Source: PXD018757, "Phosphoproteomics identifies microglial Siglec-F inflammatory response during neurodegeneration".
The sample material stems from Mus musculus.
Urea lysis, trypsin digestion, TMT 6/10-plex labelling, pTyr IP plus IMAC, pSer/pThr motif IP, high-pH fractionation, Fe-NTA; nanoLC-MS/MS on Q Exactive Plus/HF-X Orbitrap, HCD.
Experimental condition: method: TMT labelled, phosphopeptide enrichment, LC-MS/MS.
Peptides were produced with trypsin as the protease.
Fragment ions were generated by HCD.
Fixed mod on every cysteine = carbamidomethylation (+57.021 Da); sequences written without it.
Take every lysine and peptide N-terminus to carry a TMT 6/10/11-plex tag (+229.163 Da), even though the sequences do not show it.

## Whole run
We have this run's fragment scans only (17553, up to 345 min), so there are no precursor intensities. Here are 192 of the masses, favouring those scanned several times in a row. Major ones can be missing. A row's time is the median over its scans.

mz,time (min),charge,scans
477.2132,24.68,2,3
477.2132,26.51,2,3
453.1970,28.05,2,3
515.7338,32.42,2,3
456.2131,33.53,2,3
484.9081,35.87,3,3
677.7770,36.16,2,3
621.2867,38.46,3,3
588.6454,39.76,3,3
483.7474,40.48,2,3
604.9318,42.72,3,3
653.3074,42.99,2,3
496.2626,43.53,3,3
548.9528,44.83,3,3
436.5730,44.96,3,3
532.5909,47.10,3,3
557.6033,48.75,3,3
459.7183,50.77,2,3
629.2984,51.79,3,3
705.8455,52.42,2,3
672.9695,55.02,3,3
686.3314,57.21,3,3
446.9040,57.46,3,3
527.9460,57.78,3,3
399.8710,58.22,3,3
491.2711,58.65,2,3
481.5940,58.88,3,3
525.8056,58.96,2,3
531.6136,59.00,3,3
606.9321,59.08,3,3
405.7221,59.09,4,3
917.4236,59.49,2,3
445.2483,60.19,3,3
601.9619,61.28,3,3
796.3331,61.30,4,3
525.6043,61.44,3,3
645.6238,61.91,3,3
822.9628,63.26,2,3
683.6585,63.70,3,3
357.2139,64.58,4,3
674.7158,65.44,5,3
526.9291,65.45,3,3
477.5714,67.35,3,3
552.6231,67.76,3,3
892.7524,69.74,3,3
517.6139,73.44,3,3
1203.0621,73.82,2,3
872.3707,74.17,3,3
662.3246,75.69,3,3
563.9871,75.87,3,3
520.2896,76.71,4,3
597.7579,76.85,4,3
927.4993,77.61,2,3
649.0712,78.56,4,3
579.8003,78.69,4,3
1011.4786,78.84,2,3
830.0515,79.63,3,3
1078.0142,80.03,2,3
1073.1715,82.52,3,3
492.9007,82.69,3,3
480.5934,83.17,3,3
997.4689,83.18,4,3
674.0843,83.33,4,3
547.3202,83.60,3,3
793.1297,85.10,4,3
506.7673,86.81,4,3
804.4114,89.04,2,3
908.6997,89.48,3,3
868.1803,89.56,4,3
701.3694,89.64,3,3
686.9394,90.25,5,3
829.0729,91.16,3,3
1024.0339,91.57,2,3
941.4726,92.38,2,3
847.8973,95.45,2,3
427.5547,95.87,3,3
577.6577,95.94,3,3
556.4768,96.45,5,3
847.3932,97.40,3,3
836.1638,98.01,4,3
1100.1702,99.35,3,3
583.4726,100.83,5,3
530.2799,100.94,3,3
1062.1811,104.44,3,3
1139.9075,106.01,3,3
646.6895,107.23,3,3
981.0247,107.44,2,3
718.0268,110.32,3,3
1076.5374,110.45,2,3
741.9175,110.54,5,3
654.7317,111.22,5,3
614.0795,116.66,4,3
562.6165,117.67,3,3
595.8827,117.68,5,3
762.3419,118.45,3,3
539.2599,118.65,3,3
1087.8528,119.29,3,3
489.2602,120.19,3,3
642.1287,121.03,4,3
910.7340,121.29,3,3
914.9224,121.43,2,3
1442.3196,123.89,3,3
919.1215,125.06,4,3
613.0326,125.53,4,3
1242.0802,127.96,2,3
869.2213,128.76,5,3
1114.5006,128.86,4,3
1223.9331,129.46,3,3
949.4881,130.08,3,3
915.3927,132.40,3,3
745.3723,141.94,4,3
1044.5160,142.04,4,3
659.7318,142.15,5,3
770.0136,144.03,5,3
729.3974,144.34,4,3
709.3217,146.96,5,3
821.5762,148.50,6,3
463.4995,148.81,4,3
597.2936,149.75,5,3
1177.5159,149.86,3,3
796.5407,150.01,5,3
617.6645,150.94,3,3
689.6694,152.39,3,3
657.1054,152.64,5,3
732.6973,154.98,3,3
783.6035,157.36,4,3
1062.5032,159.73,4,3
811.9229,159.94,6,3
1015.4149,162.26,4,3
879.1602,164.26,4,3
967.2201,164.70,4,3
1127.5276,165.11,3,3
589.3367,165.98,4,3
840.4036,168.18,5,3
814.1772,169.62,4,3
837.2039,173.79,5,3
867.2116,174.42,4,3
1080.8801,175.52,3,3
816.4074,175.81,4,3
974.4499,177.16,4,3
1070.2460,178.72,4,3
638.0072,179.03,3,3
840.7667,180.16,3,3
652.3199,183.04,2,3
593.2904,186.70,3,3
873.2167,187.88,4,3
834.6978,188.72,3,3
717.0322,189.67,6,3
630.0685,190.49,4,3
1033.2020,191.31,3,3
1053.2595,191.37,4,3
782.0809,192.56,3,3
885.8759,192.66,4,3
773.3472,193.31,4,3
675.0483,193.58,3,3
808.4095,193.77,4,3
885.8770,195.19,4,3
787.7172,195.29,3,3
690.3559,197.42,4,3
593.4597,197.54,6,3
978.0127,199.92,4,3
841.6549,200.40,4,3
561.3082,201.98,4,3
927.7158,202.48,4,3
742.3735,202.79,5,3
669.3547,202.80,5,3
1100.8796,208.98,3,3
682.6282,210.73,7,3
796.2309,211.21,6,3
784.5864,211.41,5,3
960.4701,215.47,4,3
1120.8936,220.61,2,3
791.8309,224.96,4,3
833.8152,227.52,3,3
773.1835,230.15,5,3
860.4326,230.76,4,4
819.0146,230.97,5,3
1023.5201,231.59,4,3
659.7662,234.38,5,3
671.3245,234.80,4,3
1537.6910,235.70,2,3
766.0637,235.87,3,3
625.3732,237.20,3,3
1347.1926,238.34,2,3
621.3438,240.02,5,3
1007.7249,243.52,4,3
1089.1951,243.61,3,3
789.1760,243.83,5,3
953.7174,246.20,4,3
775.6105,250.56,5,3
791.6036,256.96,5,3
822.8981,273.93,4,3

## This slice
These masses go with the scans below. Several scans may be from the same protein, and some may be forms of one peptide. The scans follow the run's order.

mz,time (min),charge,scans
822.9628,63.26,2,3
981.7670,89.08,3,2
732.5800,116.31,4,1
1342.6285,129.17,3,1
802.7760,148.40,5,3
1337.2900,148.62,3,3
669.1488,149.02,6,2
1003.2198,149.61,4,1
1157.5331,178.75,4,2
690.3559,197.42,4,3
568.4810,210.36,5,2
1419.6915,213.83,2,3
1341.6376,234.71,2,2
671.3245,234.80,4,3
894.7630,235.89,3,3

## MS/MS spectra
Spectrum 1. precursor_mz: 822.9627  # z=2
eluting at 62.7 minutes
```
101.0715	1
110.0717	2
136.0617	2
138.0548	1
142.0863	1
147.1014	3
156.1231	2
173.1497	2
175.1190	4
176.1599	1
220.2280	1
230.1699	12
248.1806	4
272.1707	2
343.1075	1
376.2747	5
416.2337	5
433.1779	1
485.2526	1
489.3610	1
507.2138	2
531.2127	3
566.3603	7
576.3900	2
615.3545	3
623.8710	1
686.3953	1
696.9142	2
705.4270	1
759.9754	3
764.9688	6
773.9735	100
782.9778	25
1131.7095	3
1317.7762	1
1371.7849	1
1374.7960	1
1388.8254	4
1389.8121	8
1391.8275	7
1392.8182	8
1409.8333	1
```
Matches:
1. ADS[Phospho]KESLK (near certain)
Source protein: Microtubule-associated protein 1A (Map1a, Q9QYR6)
Assignments: 773.9735 = p-H3PO4 2+ | 230.1699 = tag ion | 566.3603 = y6-H3PO4 2+ | 376.2747 = y1 | 416.2337 = b2 | 1131.7095 = y6-H3PO4 | 615.3545 = y6 2+ | 576.3900 = y3 | 705.4270 = y4 | 489.3610 = y2 | 623.8710 = y7-H3PO4 2+ | 485.2526 = b3-H3PO4

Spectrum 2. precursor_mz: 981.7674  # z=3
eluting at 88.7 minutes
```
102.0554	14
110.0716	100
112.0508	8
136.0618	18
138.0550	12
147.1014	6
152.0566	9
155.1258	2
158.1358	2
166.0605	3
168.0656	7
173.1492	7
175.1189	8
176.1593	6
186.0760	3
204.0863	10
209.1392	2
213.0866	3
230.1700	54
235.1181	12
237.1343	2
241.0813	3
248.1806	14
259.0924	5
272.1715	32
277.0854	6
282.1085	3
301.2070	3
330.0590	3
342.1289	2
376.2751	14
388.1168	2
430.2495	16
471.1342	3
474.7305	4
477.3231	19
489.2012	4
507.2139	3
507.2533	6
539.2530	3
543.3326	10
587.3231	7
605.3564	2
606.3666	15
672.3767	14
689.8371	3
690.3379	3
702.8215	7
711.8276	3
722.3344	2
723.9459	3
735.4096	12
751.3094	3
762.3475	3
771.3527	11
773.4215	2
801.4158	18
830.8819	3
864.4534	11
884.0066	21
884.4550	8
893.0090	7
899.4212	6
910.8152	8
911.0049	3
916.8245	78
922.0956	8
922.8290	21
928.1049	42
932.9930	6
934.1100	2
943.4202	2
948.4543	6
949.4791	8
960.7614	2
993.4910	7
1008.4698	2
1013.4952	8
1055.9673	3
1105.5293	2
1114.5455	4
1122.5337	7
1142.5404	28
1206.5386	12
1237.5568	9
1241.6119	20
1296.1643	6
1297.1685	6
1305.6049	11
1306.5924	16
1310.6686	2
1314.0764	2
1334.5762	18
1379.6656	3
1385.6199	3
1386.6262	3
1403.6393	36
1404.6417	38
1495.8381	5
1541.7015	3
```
Matches:
1. AELEEM[Oxidation]EEVHPS[Phospho]DEEEEETK (near certain)
Source protein: Microtubule-associated protein 1A (Map1a, Q9QYR6)
Assignments: 110.0716 = Imm-H | 230.1700 = tag ion | 1404.6417 = y10-H3PO4 13C | 1403.6393 = y10-H3PO4 | 1142.5404 = b8-CH4SO | 1241.6119 = b9-CH4SO | 477.3231 = y2 | 801.4158 = b5 | 1306.5924 = y9-H3PO4 | 430.2495 = b2 | 606.3666 = y3 | 672.3767 = b4 | 102.0554 = Imm-E | 376.2751 = y1 | 735.4096 = y4 | 1206.5386 = b8 | 864.4534 = y5 | 1305.6049 = b9 | 543.3326 = b3 | 1237.5568 = y8 | 884.4550 = b6-CH4SO | 1013.4952 = b7-CH4SO | 1122.5337 = y7 | 993.4910 = y6 | 948.4543 = b6 | 751.3094 = y10 2+ | 301.2070 = b1 | 773.4215 = a5

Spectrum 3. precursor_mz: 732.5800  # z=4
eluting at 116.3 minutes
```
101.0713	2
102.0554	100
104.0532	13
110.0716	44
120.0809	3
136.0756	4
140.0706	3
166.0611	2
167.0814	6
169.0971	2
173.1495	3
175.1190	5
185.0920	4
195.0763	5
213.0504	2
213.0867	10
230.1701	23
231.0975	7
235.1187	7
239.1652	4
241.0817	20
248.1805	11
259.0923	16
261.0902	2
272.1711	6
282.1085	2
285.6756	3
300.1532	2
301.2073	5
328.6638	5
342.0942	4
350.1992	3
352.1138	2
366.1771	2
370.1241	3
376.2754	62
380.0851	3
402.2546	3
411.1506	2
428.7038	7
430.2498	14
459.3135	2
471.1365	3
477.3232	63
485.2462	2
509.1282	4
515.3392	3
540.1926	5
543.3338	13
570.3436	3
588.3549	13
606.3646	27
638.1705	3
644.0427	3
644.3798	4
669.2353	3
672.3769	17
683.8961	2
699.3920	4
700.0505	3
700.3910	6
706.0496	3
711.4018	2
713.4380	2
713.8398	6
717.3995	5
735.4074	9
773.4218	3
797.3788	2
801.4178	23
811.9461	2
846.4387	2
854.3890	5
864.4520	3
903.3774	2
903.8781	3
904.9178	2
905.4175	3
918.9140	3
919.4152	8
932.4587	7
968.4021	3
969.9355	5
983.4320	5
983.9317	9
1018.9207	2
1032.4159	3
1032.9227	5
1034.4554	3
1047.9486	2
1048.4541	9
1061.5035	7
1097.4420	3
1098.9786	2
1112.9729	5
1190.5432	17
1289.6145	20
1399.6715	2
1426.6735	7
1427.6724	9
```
Relative to scan 2, this peptide measures about 15.99 Da lighter. The peaks in common include that scan's b3, b4, b5, y1, y2, y3, y4 and y5. Moved by the same mass: that scan's b6 to 932.4587, b8 to 1190.5432, b9 to 1289.6145.
Matches:
1. AELEEMEEVHPS[Phospho]DEEEEETK (near certain)
Source protein: Microtubule-associated protein 1A (Map1a, Q9QYR6)
Assignments: 102.0554 = Imm-E | 477.3232 = y2 | 376.2754 = y1 | 110.0716 = Imm-H | 606.3646 = y3 | 801.4178 = b5 | 230.1701 = tag ion | 1289.6145 = b9 | 241.0817 = int(EE-H2O) | 672.3769 = b4 | 1190.5432 = b8 | 259.0923 = int(EE) | 430.2498 = b2 | 104.0532 = Imm-M | 543.3338 = b3 | 588.3549 = y3-H2O | 213.0867 = int(ET-H2O) | 735.4074 = y4 | 983.9317 = b15-H3PO4 2+ 13C | 1427.6724 = b10 13C | 235.1187 = int(HP) | 1426.6735 = b10 | 231.0975 = int(ET) | 932.4587 = b6 | 1061.5035 = b7 | 713.8398 = b10 2+ | 983.4320 = b15-H3PO4 2+ | 1032.9227 = b15 2+ 13C | 854.3890 = b13-H3PO4 2+ | 717.3995 = y4-H2O | 301.2073 = b1 | 239.1652 = y2 2+ | 509.1282 = int(PS[Phospho]DE) | 644.3798 = a4 | 918.9140 = b14-H3PO4 2+ | 1032.4159 = b15 2+ | 638.1705 = int(PS[Phospho]DEE) | 515.3392 = a3 | 773.4218 = a5 | 402.2546 = a2 | 864.4520 = y5 | 903.8781 = b13 2+ 13C | 380.0851 = int(PS[Phospho]D) | 846.4387 = y5-H2O | 366.1771 = int(EVH) | 903.3774 = b13 2+ | 1047.9486 = b16-H3PO4 2+ | 459.3135 = y2-H2O | 261.0902 = int(EM)

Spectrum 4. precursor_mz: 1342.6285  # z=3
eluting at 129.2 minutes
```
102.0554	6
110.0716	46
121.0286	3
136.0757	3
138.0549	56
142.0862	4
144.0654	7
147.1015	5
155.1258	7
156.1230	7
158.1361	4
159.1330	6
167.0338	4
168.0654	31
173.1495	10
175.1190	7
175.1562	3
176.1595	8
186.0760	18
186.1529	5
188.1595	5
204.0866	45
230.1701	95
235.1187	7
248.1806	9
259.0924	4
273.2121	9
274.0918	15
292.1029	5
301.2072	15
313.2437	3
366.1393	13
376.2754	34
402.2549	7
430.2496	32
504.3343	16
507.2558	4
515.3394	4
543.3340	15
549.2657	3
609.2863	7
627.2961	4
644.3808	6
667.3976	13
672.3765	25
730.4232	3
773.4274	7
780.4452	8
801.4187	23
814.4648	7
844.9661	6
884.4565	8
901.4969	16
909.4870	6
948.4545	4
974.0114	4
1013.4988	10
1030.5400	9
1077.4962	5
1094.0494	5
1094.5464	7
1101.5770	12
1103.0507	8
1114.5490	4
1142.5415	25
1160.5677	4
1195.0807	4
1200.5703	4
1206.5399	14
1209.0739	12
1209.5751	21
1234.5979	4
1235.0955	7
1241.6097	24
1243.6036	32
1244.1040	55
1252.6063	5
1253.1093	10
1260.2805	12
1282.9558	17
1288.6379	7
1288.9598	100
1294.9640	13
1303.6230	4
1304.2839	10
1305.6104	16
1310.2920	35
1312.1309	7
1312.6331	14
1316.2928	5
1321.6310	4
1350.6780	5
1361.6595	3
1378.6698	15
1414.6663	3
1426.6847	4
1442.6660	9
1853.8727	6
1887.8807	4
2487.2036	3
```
Relative to scan 2, this peptide measures about 1082.58 Da heavier. The peaks in common include scan 2's b2, b3, b4, b5, b6, b8, b9 and y1.
Matches:
1. AELEEM[Oxidation]EEVHPS[Phospho]DEEEEETKAESFYQK (near certain)
Source protein: Microtubule-associated protein 1A (Map1a, Q9QYR6)
Assignments: 230.1701 = tag ion | 1244.1040 = y17-H3PO4 2+ 13C | 110.0716 = Imm-H | 376.2754 = y1 | 430.2496 = b2 | 1243.6036 = y17-H3PO4 2+ | 1142.5415 = b8-CH4SO | 672.3765 = b4 | 1241.6097 = b9-CH4SO | 801.4187 = b5 | 901.4969 = y5 | 1305.6104 = b9 | 504.3343 = y2 | 1378.6698 = b10-CH4SO | 301.2072 = b1 | 543.3340 = b3 | 1206.5399 = b8 | 1312.6331 = y18-H3PO4 2+ 13C | 667.3976 = y3 | 1101.5770 = y7 | 1013.4988 = b7-CH4SO | 273.2121 = a1 | 1030.5400 = y6 | 1442.6660 = b10 | 780.4452 = y9 2+ | 1103.0507 = y14 2+ | 884.4565 = b6-CH4SO | 402.2549 = a2 | 1094.5464 = y14-NH3 2+ | 1312.1309 = y18-H3PO4 2+ | 773.4274 = a5 | 814.4648 = y4 | 909.4870 = y11 2+ | 844.9661 = y10 2+ | 102.0554 = Imm-E | 644.3808 = a4 | 1077.4962 = b7 | 1094.0494 = y14-H2O 2+ | 1195.0807 = y16-H3PO4 2+ | 507.2558 = y6-NH3 2+ | 948.4545 = b6 | 515.3394 = a3 | 974.0114 = y12 2+ | 1160.5677 = y15 2+ | 1361.6595 = y19-H3PO4 2+ | 136.0757 = Imm-Y | 1414.6663 = a10

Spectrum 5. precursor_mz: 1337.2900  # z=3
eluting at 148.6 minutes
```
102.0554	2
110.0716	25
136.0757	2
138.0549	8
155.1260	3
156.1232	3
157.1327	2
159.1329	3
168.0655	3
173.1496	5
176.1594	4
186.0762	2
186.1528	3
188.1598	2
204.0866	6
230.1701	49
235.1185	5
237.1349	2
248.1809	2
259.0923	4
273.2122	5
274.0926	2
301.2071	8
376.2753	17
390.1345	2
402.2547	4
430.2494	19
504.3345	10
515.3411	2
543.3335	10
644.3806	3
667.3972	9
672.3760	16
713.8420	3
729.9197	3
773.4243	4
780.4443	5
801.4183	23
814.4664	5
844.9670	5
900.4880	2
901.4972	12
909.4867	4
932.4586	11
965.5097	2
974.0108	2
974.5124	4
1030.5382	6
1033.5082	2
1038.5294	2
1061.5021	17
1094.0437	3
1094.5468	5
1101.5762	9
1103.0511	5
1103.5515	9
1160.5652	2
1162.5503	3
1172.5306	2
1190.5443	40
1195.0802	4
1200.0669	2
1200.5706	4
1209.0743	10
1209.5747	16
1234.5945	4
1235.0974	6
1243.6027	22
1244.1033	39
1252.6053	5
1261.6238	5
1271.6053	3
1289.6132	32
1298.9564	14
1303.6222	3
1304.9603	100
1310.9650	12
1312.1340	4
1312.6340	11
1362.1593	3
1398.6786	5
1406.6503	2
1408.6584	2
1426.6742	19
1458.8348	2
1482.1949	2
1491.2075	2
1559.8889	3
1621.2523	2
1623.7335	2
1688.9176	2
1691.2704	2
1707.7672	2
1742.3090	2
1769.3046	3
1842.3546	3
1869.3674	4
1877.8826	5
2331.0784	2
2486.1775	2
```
Relative to scan 4, the neutral mass is about 16.02 Da lighter. Recurring here: that scan's y6, y7, y9 2+, y10 2+, y11 2+, y12 2+, y14 2+ and y15 2+. Shifted by that mass: that scan's b6 to 932.4586, b7 to 1061.5021, b8 to 1190.5443, b9 to 1289.6132, b10 to 1426.6742.
Matches:
1. AELEEMEEVHPS[Phospho]DEEEEETKAESFYQK (near certain)
Source protein: Microtubule-associated protein 1A (Map1a, Q9QYR6)
Assignments: 230.1701 = tag ion | 1190.5443 = b8 | 1244.1033 = y17-H3PO4 2+ 13C | 1289.6132 = b9 | 110.0716 = Imm-H | 801.4183 = b5 | 1243.6027 = y17-H3PO4 2+ | 430.2494 = b2 | 1426.6742 = b10 | 1061.5021 = b7 | 376.2753 = y1 | 672.3760 = b4 | 901.4972 = y5 | 1312.6340 = y18-H3PO4 2+ 13C | 932.4586 = b6 | 543.3335 = b3 | 504.3345 = y2 | 1101.5762 = y7 | 667.3972 = y3 | 1103.5515 = y14 2+ 13C | 301.2071 = b1 | 1030.5382 = y6 | 1103.0511 = y14 2+ | 780.4443 = y9 2+ | 1398.6786 = a10 | 1094.5468 = y14-NH3 2+ | 844.9670 = y10 2+ | 273.2122 = a1 | 814.4664 = y4 | 235.1185 = int(HP) | 1261.6238 = a9 | 402.2547 = a2 | 909.4867 = y11 2+ | 1195.0802 = y16-H3PO4 2+ | 1312.1340 = y18-H3PO4 2+ | 974.5124 = y12 2+ 13C | 259.0923 = int(EE) | 773.4243 = a5 | 1094.0437 = y14-H2O 2+ | 644.3806 = a4 | 1162.5503 = a8 | 713.8420 = b10 2+ | 1271.6053 = b9-H2O | 729.9197 = y8 2+ | 1559.8889 = y9 | 1408.6584 = b10-H2O | 1038.5294 = y13 2+ | 1160.5652 = y15 2+ | 2486.1775 = y17-H3PO4 | 102.0554 = Imm-E | 515.3411 = a3 | 974.0108 = y12 2+ | 1707.7672 = b13-H3PO4 | 1688.9176 = y10 | 1033.5082 = a7 | 136.0757 = Imm-Y | 390.1345 = int(EEM) | 1458.8348 = y8 | 1172.5306 = b8-H2O | 900.4880 = y11-H2O 2+ | 237.1349 = int(VH)

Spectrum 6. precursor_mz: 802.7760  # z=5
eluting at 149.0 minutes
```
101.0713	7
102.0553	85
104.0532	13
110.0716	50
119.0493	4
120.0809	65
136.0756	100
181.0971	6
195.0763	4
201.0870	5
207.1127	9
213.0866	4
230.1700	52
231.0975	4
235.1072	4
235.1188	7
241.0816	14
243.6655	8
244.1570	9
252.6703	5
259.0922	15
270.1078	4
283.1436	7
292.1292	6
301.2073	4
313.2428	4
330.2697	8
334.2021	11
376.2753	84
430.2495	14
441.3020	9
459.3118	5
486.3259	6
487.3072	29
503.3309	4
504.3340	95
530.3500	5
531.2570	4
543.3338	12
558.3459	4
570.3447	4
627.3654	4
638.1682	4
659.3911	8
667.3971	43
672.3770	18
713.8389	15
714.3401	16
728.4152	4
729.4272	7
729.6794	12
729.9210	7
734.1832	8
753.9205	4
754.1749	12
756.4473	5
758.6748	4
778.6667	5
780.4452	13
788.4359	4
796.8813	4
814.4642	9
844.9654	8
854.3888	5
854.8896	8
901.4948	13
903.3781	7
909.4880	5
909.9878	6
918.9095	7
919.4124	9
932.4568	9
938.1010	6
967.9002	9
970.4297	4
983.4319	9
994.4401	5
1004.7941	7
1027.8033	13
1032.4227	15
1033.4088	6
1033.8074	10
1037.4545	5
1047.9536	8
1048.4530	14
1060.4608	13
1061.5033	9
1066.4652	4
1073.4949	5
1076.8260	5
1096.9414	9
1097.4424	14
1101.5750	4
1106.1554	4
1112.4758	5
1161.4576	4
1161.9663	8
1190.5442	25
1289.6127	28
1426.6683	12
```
Same neutral mass as scan 5, in a different charge state and at about the same time. Recurring here: that scan's y3, y4, y5, y7, y8 2+, y9 2+, y10 2+ and y11 2+.
Matches:
1. AELEEMEEVHPS[Phospho]DEEEEETKAESFYQK (near certain)
Source protein: Microtubule-associated protein 1A (Map1a, Q9QYR6)
Assignments: 136.0756 = Imm-Y | 504.3340 = y2 | 102.0553 = Imm-E | 376.2753 = y1 | 120.0809 = Imm-F | 230.1700 = tag ion | 110.0716 = Imm-H | 667.3971 = y3 | 487.3072 = y2-NH3 | 1289.6127 = b9 | 1190.5442 = b8 | 672.3770 = b4 | 714.3401 = b10 2+ 13C | 713.8389 = b10 2+ | 1032.4227 = b15 2+ | 259.0922 = int(EE) | 1048.4530 = b16-H3PO4 2+ 13C | 241.0816 = int(EE-H2O) | 430.2495 = b2 | 1097.4424 = b16 2+ 13C | 104.0532 = Imm-M | 780.4452 = y9 2+ | 901.4948 = y5 | 1426.6683 = b10 | 543.3338 = b3 | 334.2021 = y3 2+ | 932.4568 = b6 | 244.1570 = y2-NH3 2+ | 919.4124 = b14-H3PO4 2+ 13C | 983.4319 = b15-H3PO4 2+ | 207.1127 = int(SF-CO) | 967.9002 = b14 2+ | 814.4642 = y4 | 1096.9414 = b16 2+ | 1061.5033 = b7 | 441.3020 = int(TK-H2O) | 659.3911 = int(ETKA) | 854.8896 = b13-H3PO4 2+ 13C | 1161.9663 = b17 2+ 13C | 1047.9536 = b16-H3PO4 2+ | 844.9654 = y10 2+ | 729.9210 = y8 2+ | 918.9095 = b14-H3PO4 2+ | 101.0713 = Imm-Q | 235.1188 = int(HP) | 903.3781 = b13 2+ | 486.3259 = y2-H2O | 909.9878 = y11 2+ 13C | 292.1292 = int(YQ) | 854.3888 = b13-H3PO4 2+ | 459.3118 = int(TK) | 530.3500 = int(TKA) | 201.0870 = int(AE) | 252.6703 = y2 2+ | 909.4880 = y11 2+ | 1112.4758 = b17-H3PO4 2+ | 638.1682 = int(PS[Phospho]DEE) | 231.0975 = int(ET) | 1101.5750 = y7 | 213.0866 = int(ET-H2O) | 796.8813 = b12-H3PO4 2+ | 1161.4576 = b17 2+ | 301.2073 = b1 | 970.4297 = b20 3+ | 235.1072 = int(SF) | 558.3459 = int(KAE)

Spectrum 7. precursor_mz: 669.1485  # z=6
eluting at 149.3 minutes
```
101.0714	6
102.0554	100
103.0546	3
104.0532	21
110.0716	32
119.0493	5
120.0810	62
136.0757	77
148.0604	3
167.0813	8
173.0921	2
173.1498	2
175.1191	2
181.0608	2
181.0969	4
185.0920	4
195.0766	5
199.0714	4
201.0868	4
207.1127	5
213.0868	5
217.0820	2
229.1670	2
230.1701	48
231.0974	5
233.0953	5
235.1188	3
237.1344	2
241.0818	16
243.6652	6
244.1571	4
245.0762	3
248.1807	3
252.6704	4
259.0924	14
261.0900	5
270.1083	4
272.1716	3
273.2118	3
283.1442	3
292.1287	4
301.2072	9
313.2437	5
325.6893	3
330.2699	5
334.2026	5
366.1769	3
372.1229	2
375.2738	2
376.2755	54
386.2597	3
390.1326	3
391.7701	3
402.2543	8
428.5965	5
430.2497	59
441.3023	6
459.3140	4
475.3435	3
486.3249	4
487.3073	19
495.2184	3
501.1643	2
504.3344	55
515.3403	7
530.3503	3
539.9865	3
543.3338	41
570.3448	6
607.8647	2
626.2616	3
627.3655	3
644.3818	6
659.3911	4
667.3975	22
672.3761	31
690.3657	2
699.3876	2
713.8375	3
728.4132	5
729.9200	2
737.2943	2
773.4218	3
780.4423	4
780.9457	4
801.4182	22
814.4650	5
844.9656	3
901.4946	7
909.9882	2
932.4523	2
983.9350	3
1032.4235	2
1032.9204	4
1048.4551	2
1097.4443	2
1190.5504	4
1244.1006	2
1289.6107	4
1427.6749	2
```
The same neutral mass as scan 5, in a different charge state. Recurring here: that scan's y1, y2, y3, y4, y5, y8 2+, y9 2+ and y10 2+.
Matches:
1. AELEEMEEVHPS[Phospho]DEEEEETKAESFYQK (near certain)
Source protein: Microtubule-associated protein 1A (Map1a, Q9QYR6)
Assignments: 102.0554 = Imm-E | 136.0757 = Imm-Y | 120.0810 = Imm-F | 430.2497 = b2 | 504.3344 = y2 | 376.2755 = y1 | 230.1701 = tag ion | 543.3338 = b3 | 110.0716 = Imm-H | 672.3761 = b4 | 801.4182 = b5 | 667.3975 = y3 | 104.0532 = Imm-M | 487.3073 = y2-NH3 | 241.0818 = int(EE-H2O) | 259.0924 = int(EE) | 301.2072 = b1 | 402.2543 = a2 | 901.4946 = y5 | 515.3403 = a3 | 441.3023 = int(TK-H2O) | 644.3818 = a4 | 101.0714 = Imm-Q | 213.0868 = int(ET-H2O) | 231.0974 = int(ET) | 233.0953 = int(EM-CO) | 334.2026 = y3 2+ | 814.4650 = y4 | 261.0900 = int(EM) | 659.3911 = int(ETKA) | 201.0868 = int(AE) | 252.6704 = y2 2+ | 780.9457 = y9 2+ 13C | 199.0714 = int(ES-H2O) | 292.1287 = int(YQ) | 1032.9204 = b15 2+ 13C | 1289.6107 = b9 | 780.4423 = y9 2+ | 486.3249 = y2-H2O | 244.1571 = y2-NH3 2+ | 1190.5504 = b8 | 459.3140 = int(TK) | 495.2184 = int(EEVH) | 773.4218 = a5 | 273.2118 = a1 | 530.3503 = int(TKA) | 235.1188 = int(HP) | 713.8375 = b10 2+ | 366.1769 = int(EVH) | 245.0762 = int(DE) | 844.9656 = y10 2+ | 325.6893 = y3-NH3 2+ | 390.1326 = int(EEM) | 729.9200 = y8 2+ | 173.0921 = int(AE-CO) | 932.4523 = b6 | 237.1344 = int(VH) | 372.1229 = int(EEM-H2O) | 1032.4235 = b15 2+ | 217.0820 = int(ES)

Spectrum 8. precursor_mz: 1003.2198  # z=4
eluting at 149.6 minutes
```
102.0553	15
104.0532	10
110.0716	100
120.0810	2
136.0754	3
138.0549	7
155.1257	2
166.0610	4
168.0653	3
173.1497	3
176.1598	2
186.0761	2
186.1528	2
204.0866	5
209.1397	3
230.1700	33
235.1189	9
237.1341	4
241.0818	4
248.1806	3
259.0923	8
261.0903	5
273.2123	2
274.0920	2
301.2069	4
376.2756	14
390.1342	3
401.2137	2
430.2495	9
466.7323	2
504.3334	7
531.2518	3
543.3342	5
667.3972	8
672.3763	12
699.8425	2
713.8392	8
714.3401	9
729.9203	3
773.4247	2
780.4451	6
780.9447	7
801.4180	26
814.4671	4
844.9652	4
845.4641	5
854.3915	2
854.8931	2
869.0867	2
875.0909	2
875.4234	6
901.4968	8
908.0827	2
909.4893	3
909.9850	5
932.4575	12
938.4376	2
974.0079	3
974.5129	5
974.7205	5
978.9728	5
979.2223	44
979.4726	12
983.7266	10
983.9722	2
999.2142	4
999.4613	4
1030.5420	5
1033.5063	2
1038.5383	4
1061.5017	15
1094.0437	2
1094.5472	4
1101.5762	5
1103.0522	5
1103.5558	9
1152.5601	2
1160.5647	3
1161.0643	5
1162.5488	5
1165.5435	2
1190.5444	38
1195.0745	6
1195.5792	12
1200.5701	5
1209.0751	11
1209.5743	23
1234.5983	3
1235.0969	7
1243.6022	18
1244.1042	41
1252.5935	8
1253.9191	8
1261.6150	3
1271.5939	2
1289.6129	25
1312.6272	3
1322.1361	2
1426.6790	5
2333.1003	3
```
Same neutral mass as scan 5, at another charge. The peaks in common include that scan's y8 2+, y9 2+, y10 2+, y11 2+, y12 2+, y13 2+, y14 2+ and y15 2+.
Matches:
1. AELEEMEEVHPS[Phospho]DEEEEETKAESFYQK (near certain)
Source protein: Microtubule-associated protein 1A (Map1a, Q9QYR6)
Assignments: 110.0716 = Imm-H | 1244.1042 = y17-H3PO4 2+ 13C | 1190.5444 = b8 | 230.1700 = tag ion | 801.4180 = b5 | 1289.6129 = b9 | 1243.6022 = y17-H3PO4 2+ | 1061.5017 = b7 | 102.0553 = Imm-E | 376.2756 = y1 | 672.3763 = b4 | 932.4575 = b6 | 1195.5792 = y16-H3PO4 2+ 13C | 104.0532 = Imm-M | 714.3401 = b10 2+ 13C | 430.2495 = b2 | 235.1189 = int(HP) | 1103.5558 = y14 2+ 13C | 901.4968 = y5 | 259.0923 = int(EE) | 713.8392 = b10 2+ | 667.3972 = y3 | 504.3334 = y2 | 780.9447 = y9 2+ 13C | 1195.0745 = y16-H3PO4 2+ | 780.4451 = y9 2+ | 845.4641 = y10 2+ 13C | 974.5129 = y12 2+ 13C | 261.0903 = int(EM) | 1101.5762 = y7 | 543.3342 = b3 | 909.9850 = y11 2+ 13C | 1426.6790 = b10 | 1161.0643 = y15 2+ 13C | 1162.5488 = a8 | 1030.5420 = y6 | 1103.0522 = y14 2+ | 301.2069 = b1 | 814.4671 = y4 | 237.1341 = int(VH) | 1094.5472 = y14-NH3 2+ | 844.9652 = y10 2+ | 1038.5383 = y13 2+ | 241.0818 = int(EE-H2O) | 909.4893 = y11 2+ | 390.1342 = int(EEM) | 1261.6150 = a9 | 729.9203 = y8 2+ | 209.1397 = int(VH-CO) | 974.0079 = y12 2+ | 136.0754 = Imm-Y | 1160.5647 = y15 2+ | 854.8931 = b13-H3PO4 2+ 13C | 273.2123 = a1 | 1094.0437 = y14-H2O 2+ | 120.0810 = Imm-F | 773.4247 = a5 | 854.3915 = b13-H3PO4 2+ | 1271.5939 = b9-H2O | 1033.5063 = a7

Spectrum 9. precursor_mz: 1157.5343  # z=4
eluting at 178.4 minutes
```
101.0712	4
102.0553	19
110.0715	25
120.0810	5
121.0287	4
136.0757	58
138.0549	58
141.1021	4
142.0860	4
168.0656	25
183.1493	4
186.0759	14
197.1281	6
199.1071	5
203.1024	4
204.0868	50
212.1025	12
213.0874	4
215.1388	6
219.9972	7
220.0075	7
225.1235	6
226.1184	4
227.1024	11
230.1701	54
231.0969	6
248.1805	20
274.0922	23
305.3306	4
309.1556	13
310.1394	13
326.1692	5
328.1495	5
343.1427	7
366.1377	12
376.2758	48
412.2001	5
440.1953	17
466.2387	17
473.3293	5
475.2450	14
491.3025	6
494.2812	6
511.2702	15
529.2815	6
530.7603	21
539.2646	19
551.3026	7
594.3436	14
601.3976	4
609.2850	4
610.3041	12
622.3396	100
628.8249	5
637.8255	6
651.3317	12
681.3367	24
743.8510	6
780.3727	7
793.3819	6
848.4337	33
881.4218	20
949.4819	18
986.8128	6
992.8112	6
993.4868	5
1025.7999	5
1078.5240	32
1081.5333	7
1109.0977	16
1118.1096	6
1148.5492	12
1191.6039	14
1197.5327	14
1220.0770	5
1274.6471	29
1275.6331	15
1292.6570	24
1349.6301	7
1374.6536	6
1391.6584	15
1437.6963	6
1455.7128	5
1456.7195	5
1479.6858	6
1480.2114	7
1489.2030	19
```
Matches:
1. TYGAPETELTYPPNMVAAPLAEEEHVS[Phospho]S[Phospho]ATSITECDK (long shot)
2. TYGAPETELTYPPNMVAAPLAEEEHVS[Phospho]SAT[Phospho]SITECDK (long shot)
3. TYGAPETELTYPPNMVAAPLAEEEHVSS[Phospho]AT[Phospho]SITECDK (long shot)
Source protein: Microtubule-associated protein 1A (Map1a, Q9QYR6), if the peptide is right
Assignments under the best match: 622.3396 = b4 | 136.0757 = Imm-Y | 230.1701 = tag ion | 376.2758 = y1 | 848.4337 = b6 | 1078.5240 = b8 | 1274.6471 = b10-H2O | 110.0715 = Imm-H | 1292.6570 = b10 | 881.4218 = y5 | 539.2646 = int(PPNMV) | 102.0553 = Imm-E | 949.4819 = b7 | 440.1953 = int(PPNM) | 1191.6039 = b9 | 594.3436 = a4 | 1197.5327 = y19-H3PO4 2+ | 310.1394 = int(PET-H2O) | 309.1556 = int(PPN) | 212.1025 = int(PN) | 651.3317 = y3 | 610.3041 = int(PPNMVA) | 227.1024 = int(PE) | 343.1427 = int(PNM) | 551.3026 = b3 | 780.3727 = y4 | 1081.5333 = y7 | 197.1281 = int(LT-H2O) | 1437.6963 = b11-H2O | 231.0969 = int(ET) | 215.1388 = int(LT) | 494.2812 = b2 | 491.3025 = y2 | 328.1495 = int(PET) | 199.1071 = int(PE-CO) | 326.1692 = y3 2+ | 1456.7195 = b11 13C | 1455.7128 = b11 | 213.0874 = int(ET-H2O) | 203.1024 = int(ET-CO) | 226.1184 = int(GAP)

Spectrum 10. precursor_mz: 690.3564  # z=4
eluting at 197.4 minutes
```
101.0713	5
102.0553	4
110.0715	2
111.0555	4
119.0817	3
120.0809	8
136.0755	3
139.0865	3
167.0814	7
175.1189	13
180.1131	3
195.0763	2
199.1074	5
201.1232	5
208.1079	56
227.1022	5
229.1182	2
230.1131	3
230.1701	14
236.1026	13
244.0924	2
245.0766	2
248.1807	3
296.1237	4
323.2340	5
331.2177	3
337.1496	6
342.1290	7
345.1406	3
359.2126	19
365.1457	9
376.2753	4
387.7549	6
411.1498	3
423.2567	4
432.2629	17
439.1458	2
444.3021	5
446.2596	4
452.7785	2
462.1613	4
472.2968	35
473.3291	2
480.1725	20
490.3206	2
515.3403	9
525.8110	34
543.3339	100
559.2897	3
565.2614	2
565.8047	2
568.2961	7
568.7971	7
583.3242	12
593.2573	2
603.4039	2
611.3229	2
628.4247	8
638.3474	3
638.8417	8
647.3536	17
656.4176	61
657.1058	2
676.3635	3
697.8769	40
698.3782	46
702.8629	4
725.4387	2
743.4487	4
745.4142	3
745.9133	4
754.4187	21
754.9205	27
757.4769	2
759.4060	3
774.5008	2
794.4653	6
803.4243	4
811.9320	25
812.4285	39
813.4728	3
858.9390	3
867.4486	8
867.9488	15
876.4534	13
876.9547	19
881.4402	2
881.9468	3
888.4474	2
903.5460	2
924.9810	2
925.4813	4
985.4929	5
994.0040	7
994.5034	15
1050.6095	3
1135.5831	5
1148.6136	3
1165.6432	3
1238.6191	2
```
Matches:
1. ELALSS[Phospho]PEDLTQDFEELKR (near certain)
Source protein: Microtubule-associated protein 1A (Map1a, Q9QYR6)
Assignments: 543.3339 = b3 | 656.4176 = b4 | 698.3782 = y9 2+ 13C | 697.8769 = y9 2+ | 812.4285 = y11 2+ 13C | 472.2968 = b2 | 525.8110 = y6 2+ | 754.9205 = y10 2+ 13C | 811.9320 = y11 2+ | 754.4187 = y10 2+ | 876.9547 = y12 2+ 13C | 359.2126 = b1 | 647.3536 = y8 2+ | 867.9488 = y12-NH3 2+ | 230.1701 = tag ion | 175.1189 = y1 | 876.4534 = y12 2+ | 583.3242 = y7 2+ | 515.3403 = a3 | 120.0809 = Imm-F | 628.4247 = a4 | 867.4486 = y12-H2O 2+ | 638.8417 = y8-NH3 2+ | 342.1290 = int(PED) | 387.7549 = y4 2+ | 199.1074 = int(PE-CO) | 227.1022 = int(PE) | 444.3021 = a2 | 201.1232 = int(LS) | 101.0713 = Imm-Q | 323.2340 = y3 2+ | 803.4243 = y11-NH3 2+ | 102.0553 = Imm-E | 743.4487 = b5 | 745.9133 = y10-H2O 2+ 13C | 1165.6432 = y7 | 230.1131 = int(TQ) | 345.1406 = int(TQD) | 745.4142 = y10-H2O 2+ | 331.2177 = a1 | 638.3474 = y8-H2O 2+ | 1148.6136 = y7-NH3 | 1050.6095 = y6 | 903.5460 = y5 | 244.0924 = int(QD) | 774.5008 = y4 | 757.4769 = y4-NH3 | 229.1182 = int(DL) | 245.0766 = int(ED) | 725.4387 = b5-H2O | 924.9810 = y13 2+

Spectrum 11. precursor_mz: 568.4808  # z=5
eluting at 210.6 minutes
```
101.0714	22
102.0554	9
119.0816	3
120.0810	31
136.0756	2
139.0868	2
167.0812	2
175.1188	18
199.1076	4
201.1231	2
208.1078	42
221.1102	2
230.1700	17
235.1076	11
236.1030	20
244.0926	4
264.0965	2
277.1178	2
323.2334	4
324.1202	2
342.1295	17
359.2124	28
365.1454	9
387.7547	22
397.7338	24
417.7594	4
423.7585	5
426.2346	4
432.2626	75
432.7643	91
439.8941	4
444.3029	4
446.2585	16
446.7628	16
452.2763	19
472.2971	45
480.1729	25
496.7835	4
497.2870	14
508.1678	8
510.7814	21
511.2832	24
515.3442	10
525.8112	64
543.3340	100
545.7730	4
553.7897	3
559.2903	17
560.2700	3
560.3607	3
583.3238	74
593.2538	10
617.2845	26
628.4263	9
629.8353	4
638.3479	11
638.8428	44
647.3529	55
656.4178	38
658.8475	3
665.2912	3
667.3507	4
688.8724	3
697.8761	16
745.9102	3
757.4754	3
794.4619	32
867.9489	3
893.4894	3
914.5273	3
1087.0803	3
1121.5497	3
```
Compared with scan 10, the neutral mass is about 79.97 Da heavier. The peaks in common include scan 10's b4, y1, y3 2+, y4 2+, y6 2+, y7 2+, y8 2+ and y9 2+.
Matches:
1. ELALS[Phospho]S[Phospho]PEDLTQDFEELKR (very likely)
2. ELALSS[Phospho]PEDLT[Phospho]QDFEELKR (long shot)
Source protein: Microtubule-associated protein 1A (Map1a, Q9QYR6)
Assignments under the best match: 543.3340 = b3 | 583.3238 = y7 2+ | 525.8112 = y6 2+ | 647.3529 = y8 2+ | 472.2971 = b2 | 638.8428 = y8-NH3 2+ | 656.4178 = b4 | 120.0810 = Imm-F | 359.2124 = b1 | 387.7547 = y4 2+ | 101.0714 = Imm-Q | 452.2763 = y5 2+ | 175.1188 = y1 | 342.1295 = int(PED) | 230.1700 = tag ion | 697.8761 = y9 2+ | 638.3479 = y8-H2O 2+ | 515.3442 = a3 | 628.4263 = a4 | 102.0554 = Imm-E | 444.3029 = a2 | 244.0926 = int(QD) | 323.2334 = y3 2+ | 688.8724 = y9-H2O 2+ | 757.4754 = y4-NH3 | 745.9102 = y10-NH3 2+ | 277.1178 = int(FE) | 324.1202 = int(PED-H2O)

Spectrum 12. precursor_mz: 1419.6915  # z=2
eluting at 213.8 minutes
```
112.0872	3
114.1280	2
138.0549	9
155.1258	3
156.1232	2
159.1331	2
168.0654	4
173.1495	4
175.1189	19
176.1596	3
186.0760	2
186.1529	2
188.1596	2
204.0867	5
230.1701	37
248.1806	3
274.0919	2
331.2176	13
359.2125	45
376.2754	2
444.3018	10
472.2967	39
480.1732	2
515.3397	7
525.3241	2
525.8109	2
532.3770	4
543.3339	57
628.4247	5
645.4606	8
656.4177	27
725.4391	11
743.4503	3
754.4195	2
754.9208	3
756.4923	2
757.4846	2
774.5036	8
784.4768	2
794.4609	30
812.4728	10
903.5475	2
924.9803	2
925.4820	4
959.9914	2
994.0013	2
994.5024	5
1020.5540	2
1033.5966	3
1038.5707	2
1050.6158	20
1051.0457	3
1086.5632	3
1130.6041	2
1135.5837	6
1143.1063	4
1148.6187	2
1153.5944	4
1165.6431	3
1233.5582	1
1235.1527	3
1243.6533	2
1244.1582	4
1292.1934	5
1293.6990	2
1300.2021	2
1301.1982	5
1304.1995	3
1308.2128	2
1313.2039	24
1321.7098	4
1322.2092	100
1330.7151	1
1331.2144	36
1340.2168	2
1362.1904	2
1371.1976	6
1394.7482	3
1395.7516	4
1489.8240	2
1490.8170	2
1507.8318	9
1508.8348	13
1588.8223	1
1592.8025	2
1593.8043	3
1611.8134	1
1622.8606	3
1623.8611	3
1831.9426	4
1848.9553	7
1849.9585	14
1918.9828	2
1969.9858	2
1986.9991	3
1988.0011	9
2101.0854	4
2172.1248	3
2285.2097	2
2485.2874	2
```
Same neutral mass as scan 11, in a different charge state, but 3 min later. The peaks in common include scan 11's b1, b2, b3, b4 and y1.
Matches:
1. ELALS[Phospho]S[Phospho]PEDLTQDFEELKR (near certain)
Source protein: Microtubule-associated protein 1A (Map1a, Q9QYR6)
Assignments: 543.3339 = b3 | 359.2125 = b1 | 472.2967 = b2 | 230.1701 = tag ion | 656.4177 = b4 | 1050.6158 = y6 | 175.1189 = y1 | 1849.9585 = y13 13C | 331.2176 = a1 | 1508.8348 = y10 13C | 725.4391 = b5-H3PO4 | 444.3018 = a2 | 1507.8318 = y10 | 645.4606 = y3 | 774.5036 = y4 | 515.3397 = a3 | 1848.9553 = y13 | 628.4247 = a4 | 532.3770 = y2 | 1831.9426 = y13-NH3 | 925.4820 = y13 2+ 13C | 1395.7516 = y9 13C | 1623.8611 = y11 13C | 112.0872 = Imm-R-NH3 | 1394.7482 = y9 | 1165.6431 = y7 | 754.9208 = y10 2+ 13C | 1622.8606 = y11 | 1033.5966 = y6-NH3 | 1293.6990 = y8 | 1490.8170 = y10-NH3 | 754.4195 = y10 2+ | 525.3241 = b3-H2O | 924.9803 = y13 2+ | 903.5475 = y5 | 756.4923 = y4-H2O | 1148.6187 = y7-NH3 | 1489.8240 = y10-H2O | 1233.5582 = b9-H3PO4

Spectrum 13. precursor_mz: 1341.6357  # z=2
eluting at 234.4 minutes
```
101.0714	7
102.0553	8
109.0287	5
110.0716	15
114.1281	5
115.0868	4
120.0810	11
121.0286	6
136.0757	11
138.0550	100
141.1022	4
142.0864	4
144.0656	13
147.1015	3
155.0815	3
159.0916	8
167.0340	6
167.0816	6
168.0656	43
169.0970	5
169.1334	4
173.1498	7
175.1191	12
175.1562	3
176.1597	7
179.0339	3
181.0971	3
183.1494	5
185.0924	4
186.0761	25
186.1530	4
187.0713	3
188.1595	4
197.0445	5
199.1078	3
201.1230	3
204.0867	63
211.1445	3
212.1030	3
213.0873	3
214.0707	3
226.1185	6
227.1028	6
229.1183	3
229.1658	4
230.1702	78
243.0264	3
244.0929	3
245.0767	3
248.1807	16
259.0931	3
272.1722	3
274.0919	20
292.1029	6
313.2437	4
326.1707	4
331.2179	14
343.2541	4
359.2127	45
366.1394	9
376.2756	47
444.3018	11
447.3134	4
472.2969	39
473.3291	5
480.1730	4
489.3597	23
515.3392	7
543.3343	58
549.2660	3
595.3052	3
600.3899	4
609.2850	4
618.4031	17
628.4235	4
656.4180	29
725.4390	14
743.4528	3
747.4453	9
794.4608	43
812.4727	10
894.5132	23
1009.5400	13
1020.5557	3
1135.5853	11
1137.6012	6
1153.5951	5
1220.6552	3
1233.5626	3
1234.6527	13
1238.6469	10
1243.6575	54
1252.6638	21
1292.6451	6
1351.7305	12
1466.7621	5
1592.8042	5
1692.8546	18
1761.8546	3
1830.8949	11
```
Against scan 10, the neutral mass is about 76.14 Da lighter. The peaks in common include that scan's b1, b2, b3 and b4.
Matches:
1. ELALS[Phospho]S[Phospho]PEDLTQDFEELK (near certain)
Source protein: Microtubule-associated protein 1A (Map1a, Q9QYR6)
Assignments: 230.1702 = tag ion | 543.3343 = b3 | 376.2756 = y1 | 359.2127 = b1 | 472.2969 = b2 | 656.4180 = b4 | 489.3597 = y2 | 894.5132 = y5 | 1692.8546 = y12 | 618.4031 = y3 | 331.2179 = a1 | 725.4390 = b5-H3PO4 | 1009.5400 = y6 | 1351.7305 = y9 | 120.0810 = Imm-F | 444.3018 = a2 | 1238.6469 = y8 | 747.4453 = y4 | 102.0553 = Imm-E | 515.3392 = a3 | 101.0714 = Imm-Q | 1137.6012 = y7 | 1292.6451 = p-H3PO4 2+ | 1466.7621 = y10 | 628.4235 = a4 | 600.3899 = y3-H2O | 1233.5626 = b9-H3PO4

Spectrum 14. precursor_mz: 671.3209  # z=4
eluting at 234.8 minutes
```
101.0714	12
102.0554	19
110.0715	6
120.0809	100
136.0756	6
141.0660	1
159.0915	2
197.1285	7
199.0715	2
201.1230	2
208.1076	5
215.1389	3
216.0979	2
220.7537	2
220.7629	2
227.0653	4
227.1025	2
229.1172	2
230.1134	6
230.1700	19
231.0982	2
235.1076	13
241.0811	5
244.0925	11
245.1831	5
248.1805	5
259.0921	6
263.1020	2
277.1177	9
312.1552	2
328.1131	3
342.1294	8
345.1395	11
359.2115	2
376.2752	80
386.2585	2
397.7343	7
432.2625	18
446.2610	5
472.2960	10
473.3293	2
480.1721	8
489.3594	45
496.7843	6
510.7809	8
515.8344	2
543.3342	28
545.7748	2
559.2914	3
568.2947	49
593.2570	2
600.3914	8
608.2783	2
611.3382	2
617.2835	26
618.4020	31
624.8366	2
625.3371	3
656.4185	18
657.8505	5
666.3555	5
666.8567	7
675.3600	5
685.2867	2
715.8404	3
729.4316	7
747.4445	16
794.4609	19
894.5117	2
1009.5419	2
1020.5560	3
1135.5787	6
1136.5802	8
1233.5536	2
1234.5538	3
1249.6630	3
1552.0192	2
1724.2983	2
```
Same neutral mass as scan 13, at another charge and at about the same time. Recurring here: scan 13's b3, b4, y1, y2, y3, y4, y5 and y6.
Matches:
1. ELALS[Phospho]S[Phospho]PEDLTQDFEELK (near certain)
Source protein: Microtubule-associated protein 1A (Map1a, Q9QYR6)
Assignments: 120.0809 = Imm-F | 376.2752 = y1 | 489.3594 = y2 | 618.4020 = y3 | 543.3342 = b3 | 230.1700 = tag ion | 102.0554 = Imm-E | 656.4185 = b4 | 747.4445 = y4 | 235.1076 = int(DF-CO) | 101.0714 = Imm-Q | 244.0925 = int(QD) | 345.1395 = int(TQD) | 472.2960 = b2 | 277.1177 = int(FE) | 600.3914 = y3-H2O | 342.1294 = int(PED) | 197.1285 = int(LT-H2O) | 729.4316 = y4-H2O | 259.0921 = int(EE) | 230.1134 = int(TQ) | 241.0811 = int(EE-H2O) | 245.1831 = y2 2+ | 1234.5538 = b9-H3PO4 13C | 215.1389 = int(LT) | 263.1020 = int(DF) | 201.1230 = int(DL-CO) | 231.0982 = int(EE-CO) | 359.2115 = b1 | 216.0979 = int(QD-CO) | 1009.5419 = y6 | 1233.5536 = b9-H3PO4 | 894.5117 = y5 | 227.1025 = int(PE) | 229.1172 = int(DL)

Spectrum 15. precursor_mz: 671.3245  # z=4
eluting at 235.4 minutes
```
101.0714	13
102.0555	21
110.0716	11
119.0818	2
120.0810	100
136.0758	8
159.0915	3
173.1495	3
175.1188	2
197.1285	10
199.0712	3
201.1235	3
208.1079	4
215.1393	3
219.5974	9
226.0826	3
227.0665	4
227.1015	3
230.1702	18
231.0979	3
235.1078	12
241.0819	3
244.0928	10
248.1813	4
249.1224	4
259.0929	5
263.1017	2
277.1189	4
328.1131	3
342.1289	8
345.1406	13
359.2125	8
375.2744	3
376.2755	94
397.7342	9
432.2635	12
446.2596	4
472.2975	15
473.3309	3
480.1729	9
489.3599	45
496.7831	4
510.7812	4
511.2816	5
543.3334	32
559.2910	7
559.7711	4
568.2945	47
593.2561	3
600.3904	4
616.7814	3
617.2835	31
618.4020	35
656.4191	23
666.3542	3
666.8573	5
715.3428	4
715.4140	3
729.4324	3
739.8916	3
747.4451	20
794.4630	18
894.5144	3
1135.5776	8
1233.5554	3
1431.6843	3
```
Same neutral mass as scan 13, in a different charge state. The peaks in common include that scan's b2, b3, b4, y1, y2, y3, y4 and y5.
Matches:
1. ELALS[Phospho]S[Phospho]PEDLTQDFEELK (near certain)
Source protein: Microtubule-associated protein 1A (Map1a, Q9QYR6)
Assignments: 120.0810 = Imm-F | 376.2755 = y1 | 489.3599 = y2 | 618.4020 = y3 | 543.3334 = b3 | 656.4191 = b4 | 102.0555 = Imm-E | 747.4451 = y4 | 230.1702 = tag ion | 472.2975 = b2 | 345.1406 = int(TQD) | 101.0714 = Imm-Q | 235.1078 = int(DF-CO) | 197.1285 = int(LT-H2O) | 244.0928 = int(QD) | 359.2125 = b1 | 342.1289 = int(PED) | 259.0929 = int(EE) | 600.3904 = y3-H2O | 249.1224 = int(FE-CO) | 277.1189 = int(FE) | 729.4324 = y4-H2O | 227.1015 = int(PE) | 215.1393 = int(LT) | 1233.5554 = b9-H3PO4 | 894.5144 = y5 | 231.0979 = int(EE-CO) | 241.0819 = int(EE-H2O) | 263.1017 = int(DF)

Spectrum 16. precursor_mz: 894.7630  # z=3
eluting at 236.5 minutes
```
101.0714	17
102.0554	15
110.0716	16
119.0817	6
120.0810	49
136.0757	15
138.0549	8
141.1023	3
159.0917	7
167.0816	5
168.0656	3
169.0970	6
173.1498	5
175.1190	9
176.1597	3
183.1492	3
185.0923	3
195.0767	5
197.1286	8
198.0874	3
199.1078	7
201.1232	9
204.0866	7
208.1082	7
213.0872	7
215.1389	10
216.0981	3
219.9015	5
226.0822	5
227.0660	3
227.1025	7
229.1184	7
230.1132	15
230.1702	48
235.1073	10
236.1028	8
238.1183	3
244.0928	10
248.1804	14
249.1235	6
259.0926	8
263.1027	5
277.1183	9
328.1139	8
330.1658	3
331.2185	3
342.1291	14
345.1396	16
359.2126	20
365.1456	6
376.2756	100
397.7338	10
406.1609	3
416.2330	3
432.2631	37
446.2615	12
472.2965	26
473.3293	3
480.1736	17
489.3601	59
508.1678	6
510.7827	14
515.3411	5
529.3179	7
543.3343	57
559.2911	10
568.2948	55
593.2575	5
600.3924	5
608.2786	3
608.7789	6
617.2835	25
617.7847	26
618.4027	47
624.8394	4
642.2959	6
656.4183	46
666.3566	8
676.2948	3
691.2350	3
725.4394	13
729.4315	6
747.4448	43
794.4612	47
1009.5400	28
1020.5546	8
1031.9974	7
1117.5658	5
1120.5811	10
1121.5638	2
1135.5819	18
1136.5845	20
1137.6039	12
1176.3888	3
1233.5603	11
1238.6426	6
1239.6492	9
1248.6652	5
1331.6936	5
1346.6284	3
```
The same neutral mass as scan 15, in a different charge state. Shared peaks include scan 15's b1, b2, b3, b4, y1, y2, y3 and y4.
Matches:
1. ELALS[Phospho]S[Phospho]PEDLTQDFEELK (near certain)
Source protein: Microtubule-associated protein 1A (Map1a, Q9QYR6)
Assignments: 376.2756 = y1 | 489.3601 = y2 | 543.3343 = b3 | 120.0810 = Imm-F | 230.1702 = tag ion | 618.4027 = y3 | 656.4183 = b4 | 747.4448 = y4 | 1009.5400 = y6 | 472.2965 = b2 | 359.2126 = b1 | 101.0714 = Imm-Q | 345.1396 = int(TQD) | 102.0554 = Imm-E | 230.1132 = int(TQ) | 342.1291 = int(PED) | 725.4394 = b5-H3PO4 | 1137.6039 = y7 | 1233.5603 = b9-H3PO4 | 244.0928 = int(QD) | 1120.5811 = y7-NH3 | 235.1073 = int(DF-CO) | 215.1389 = int(LT) | 201.1232 = int(DL-CO) | 1239.6492 = y8 13C | 277.1183 = int(FE) | 197.1286 = int(LT-H2O) | 259.0926 = int(EE) | 199.1078 = int(PE-CO) | 229.1184 = int(DL) | 227.1025 = int(PE) | 249.1235 = int(FE-CO) | 1238.6426 = y8 | 729.4315 = y4-H2O | 600.3924 = y3-H2O | 263.1027 = int(DF) | 515.3411 = a3 | 216.0981 = int(QD-CO) | 331.2185 = a1 | 406.1609 = int(FEE) | 330.1658 = int(DLT)

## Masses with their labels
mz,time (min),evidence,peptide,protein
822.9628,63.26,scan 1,ADS[Phospho]KESLK,Map1a
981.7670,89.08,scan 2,AELEEM[Oxidation]EEVHPS[Phospho]DEEEEETK,Map1a
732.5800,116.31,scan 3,AELEEMEEVHPS[Phospho]DEEEEETK,Map1a
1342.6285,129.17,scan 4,AELEEM[Oxidation]EEVHPS[Phospho]DEEEEETKAESFYQK,Map1a
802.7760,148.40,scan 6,AELEEMEEVHPS[Phospho]DEEEEETKAESFYQK,Map1a
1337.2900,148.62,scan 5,AELEEMEEVHPS[Phospho]DEEEEETKAESFYQK,Map1a
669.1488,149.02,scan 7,AELEEMEEVHPS[Phospho]DEEEEETKAESFYQK,Map1a
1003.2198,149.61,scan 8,AELEEMEEVHPS[Phospho]DEEEEETKAESFYQK,Map1a
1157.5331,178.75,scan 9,TYGAPETELTYPPNMVAAPLAEEEHVS[Phospho]S[Phospho]ATSITECDK (only a guess),"Map1a, if the peptide is right"
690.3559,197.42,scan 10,ELALSS[Phospho]PEDLTQDFEELKR,Map1a
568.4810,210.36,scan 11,ELALS[Phospho]S[Phospho]PEDLTQDFEELKR (site uncertain),Map1a
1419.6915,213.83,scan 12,ELALS[Phospho]S[Phospho]PEDLTQDFEELKR,Map1a
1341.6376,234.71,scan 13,ELALS[Phospho]S[Phospho]PEDLTQDFEELK,Map1a
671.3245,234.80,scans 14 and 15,ELALS[Phospho]S[Phospho]PEDLTQDFEELK,Map1a
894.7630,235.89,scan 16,ELALS[Phospho]S[Phospho]PEDLTQDFEELK,Map1a

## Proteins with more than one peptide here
- Scans 1, 2, 3, 4, 5, 6, 7, 8, 10, 11, 12, 13, 14, 15 and 16: 5 peptides of Microtubule-associated protein 1A (Map1a, Q9QYR6). These scans cover residues 317-324, 522-540 and 656-682 of its 2776 residues. Scan 9 may belong here too.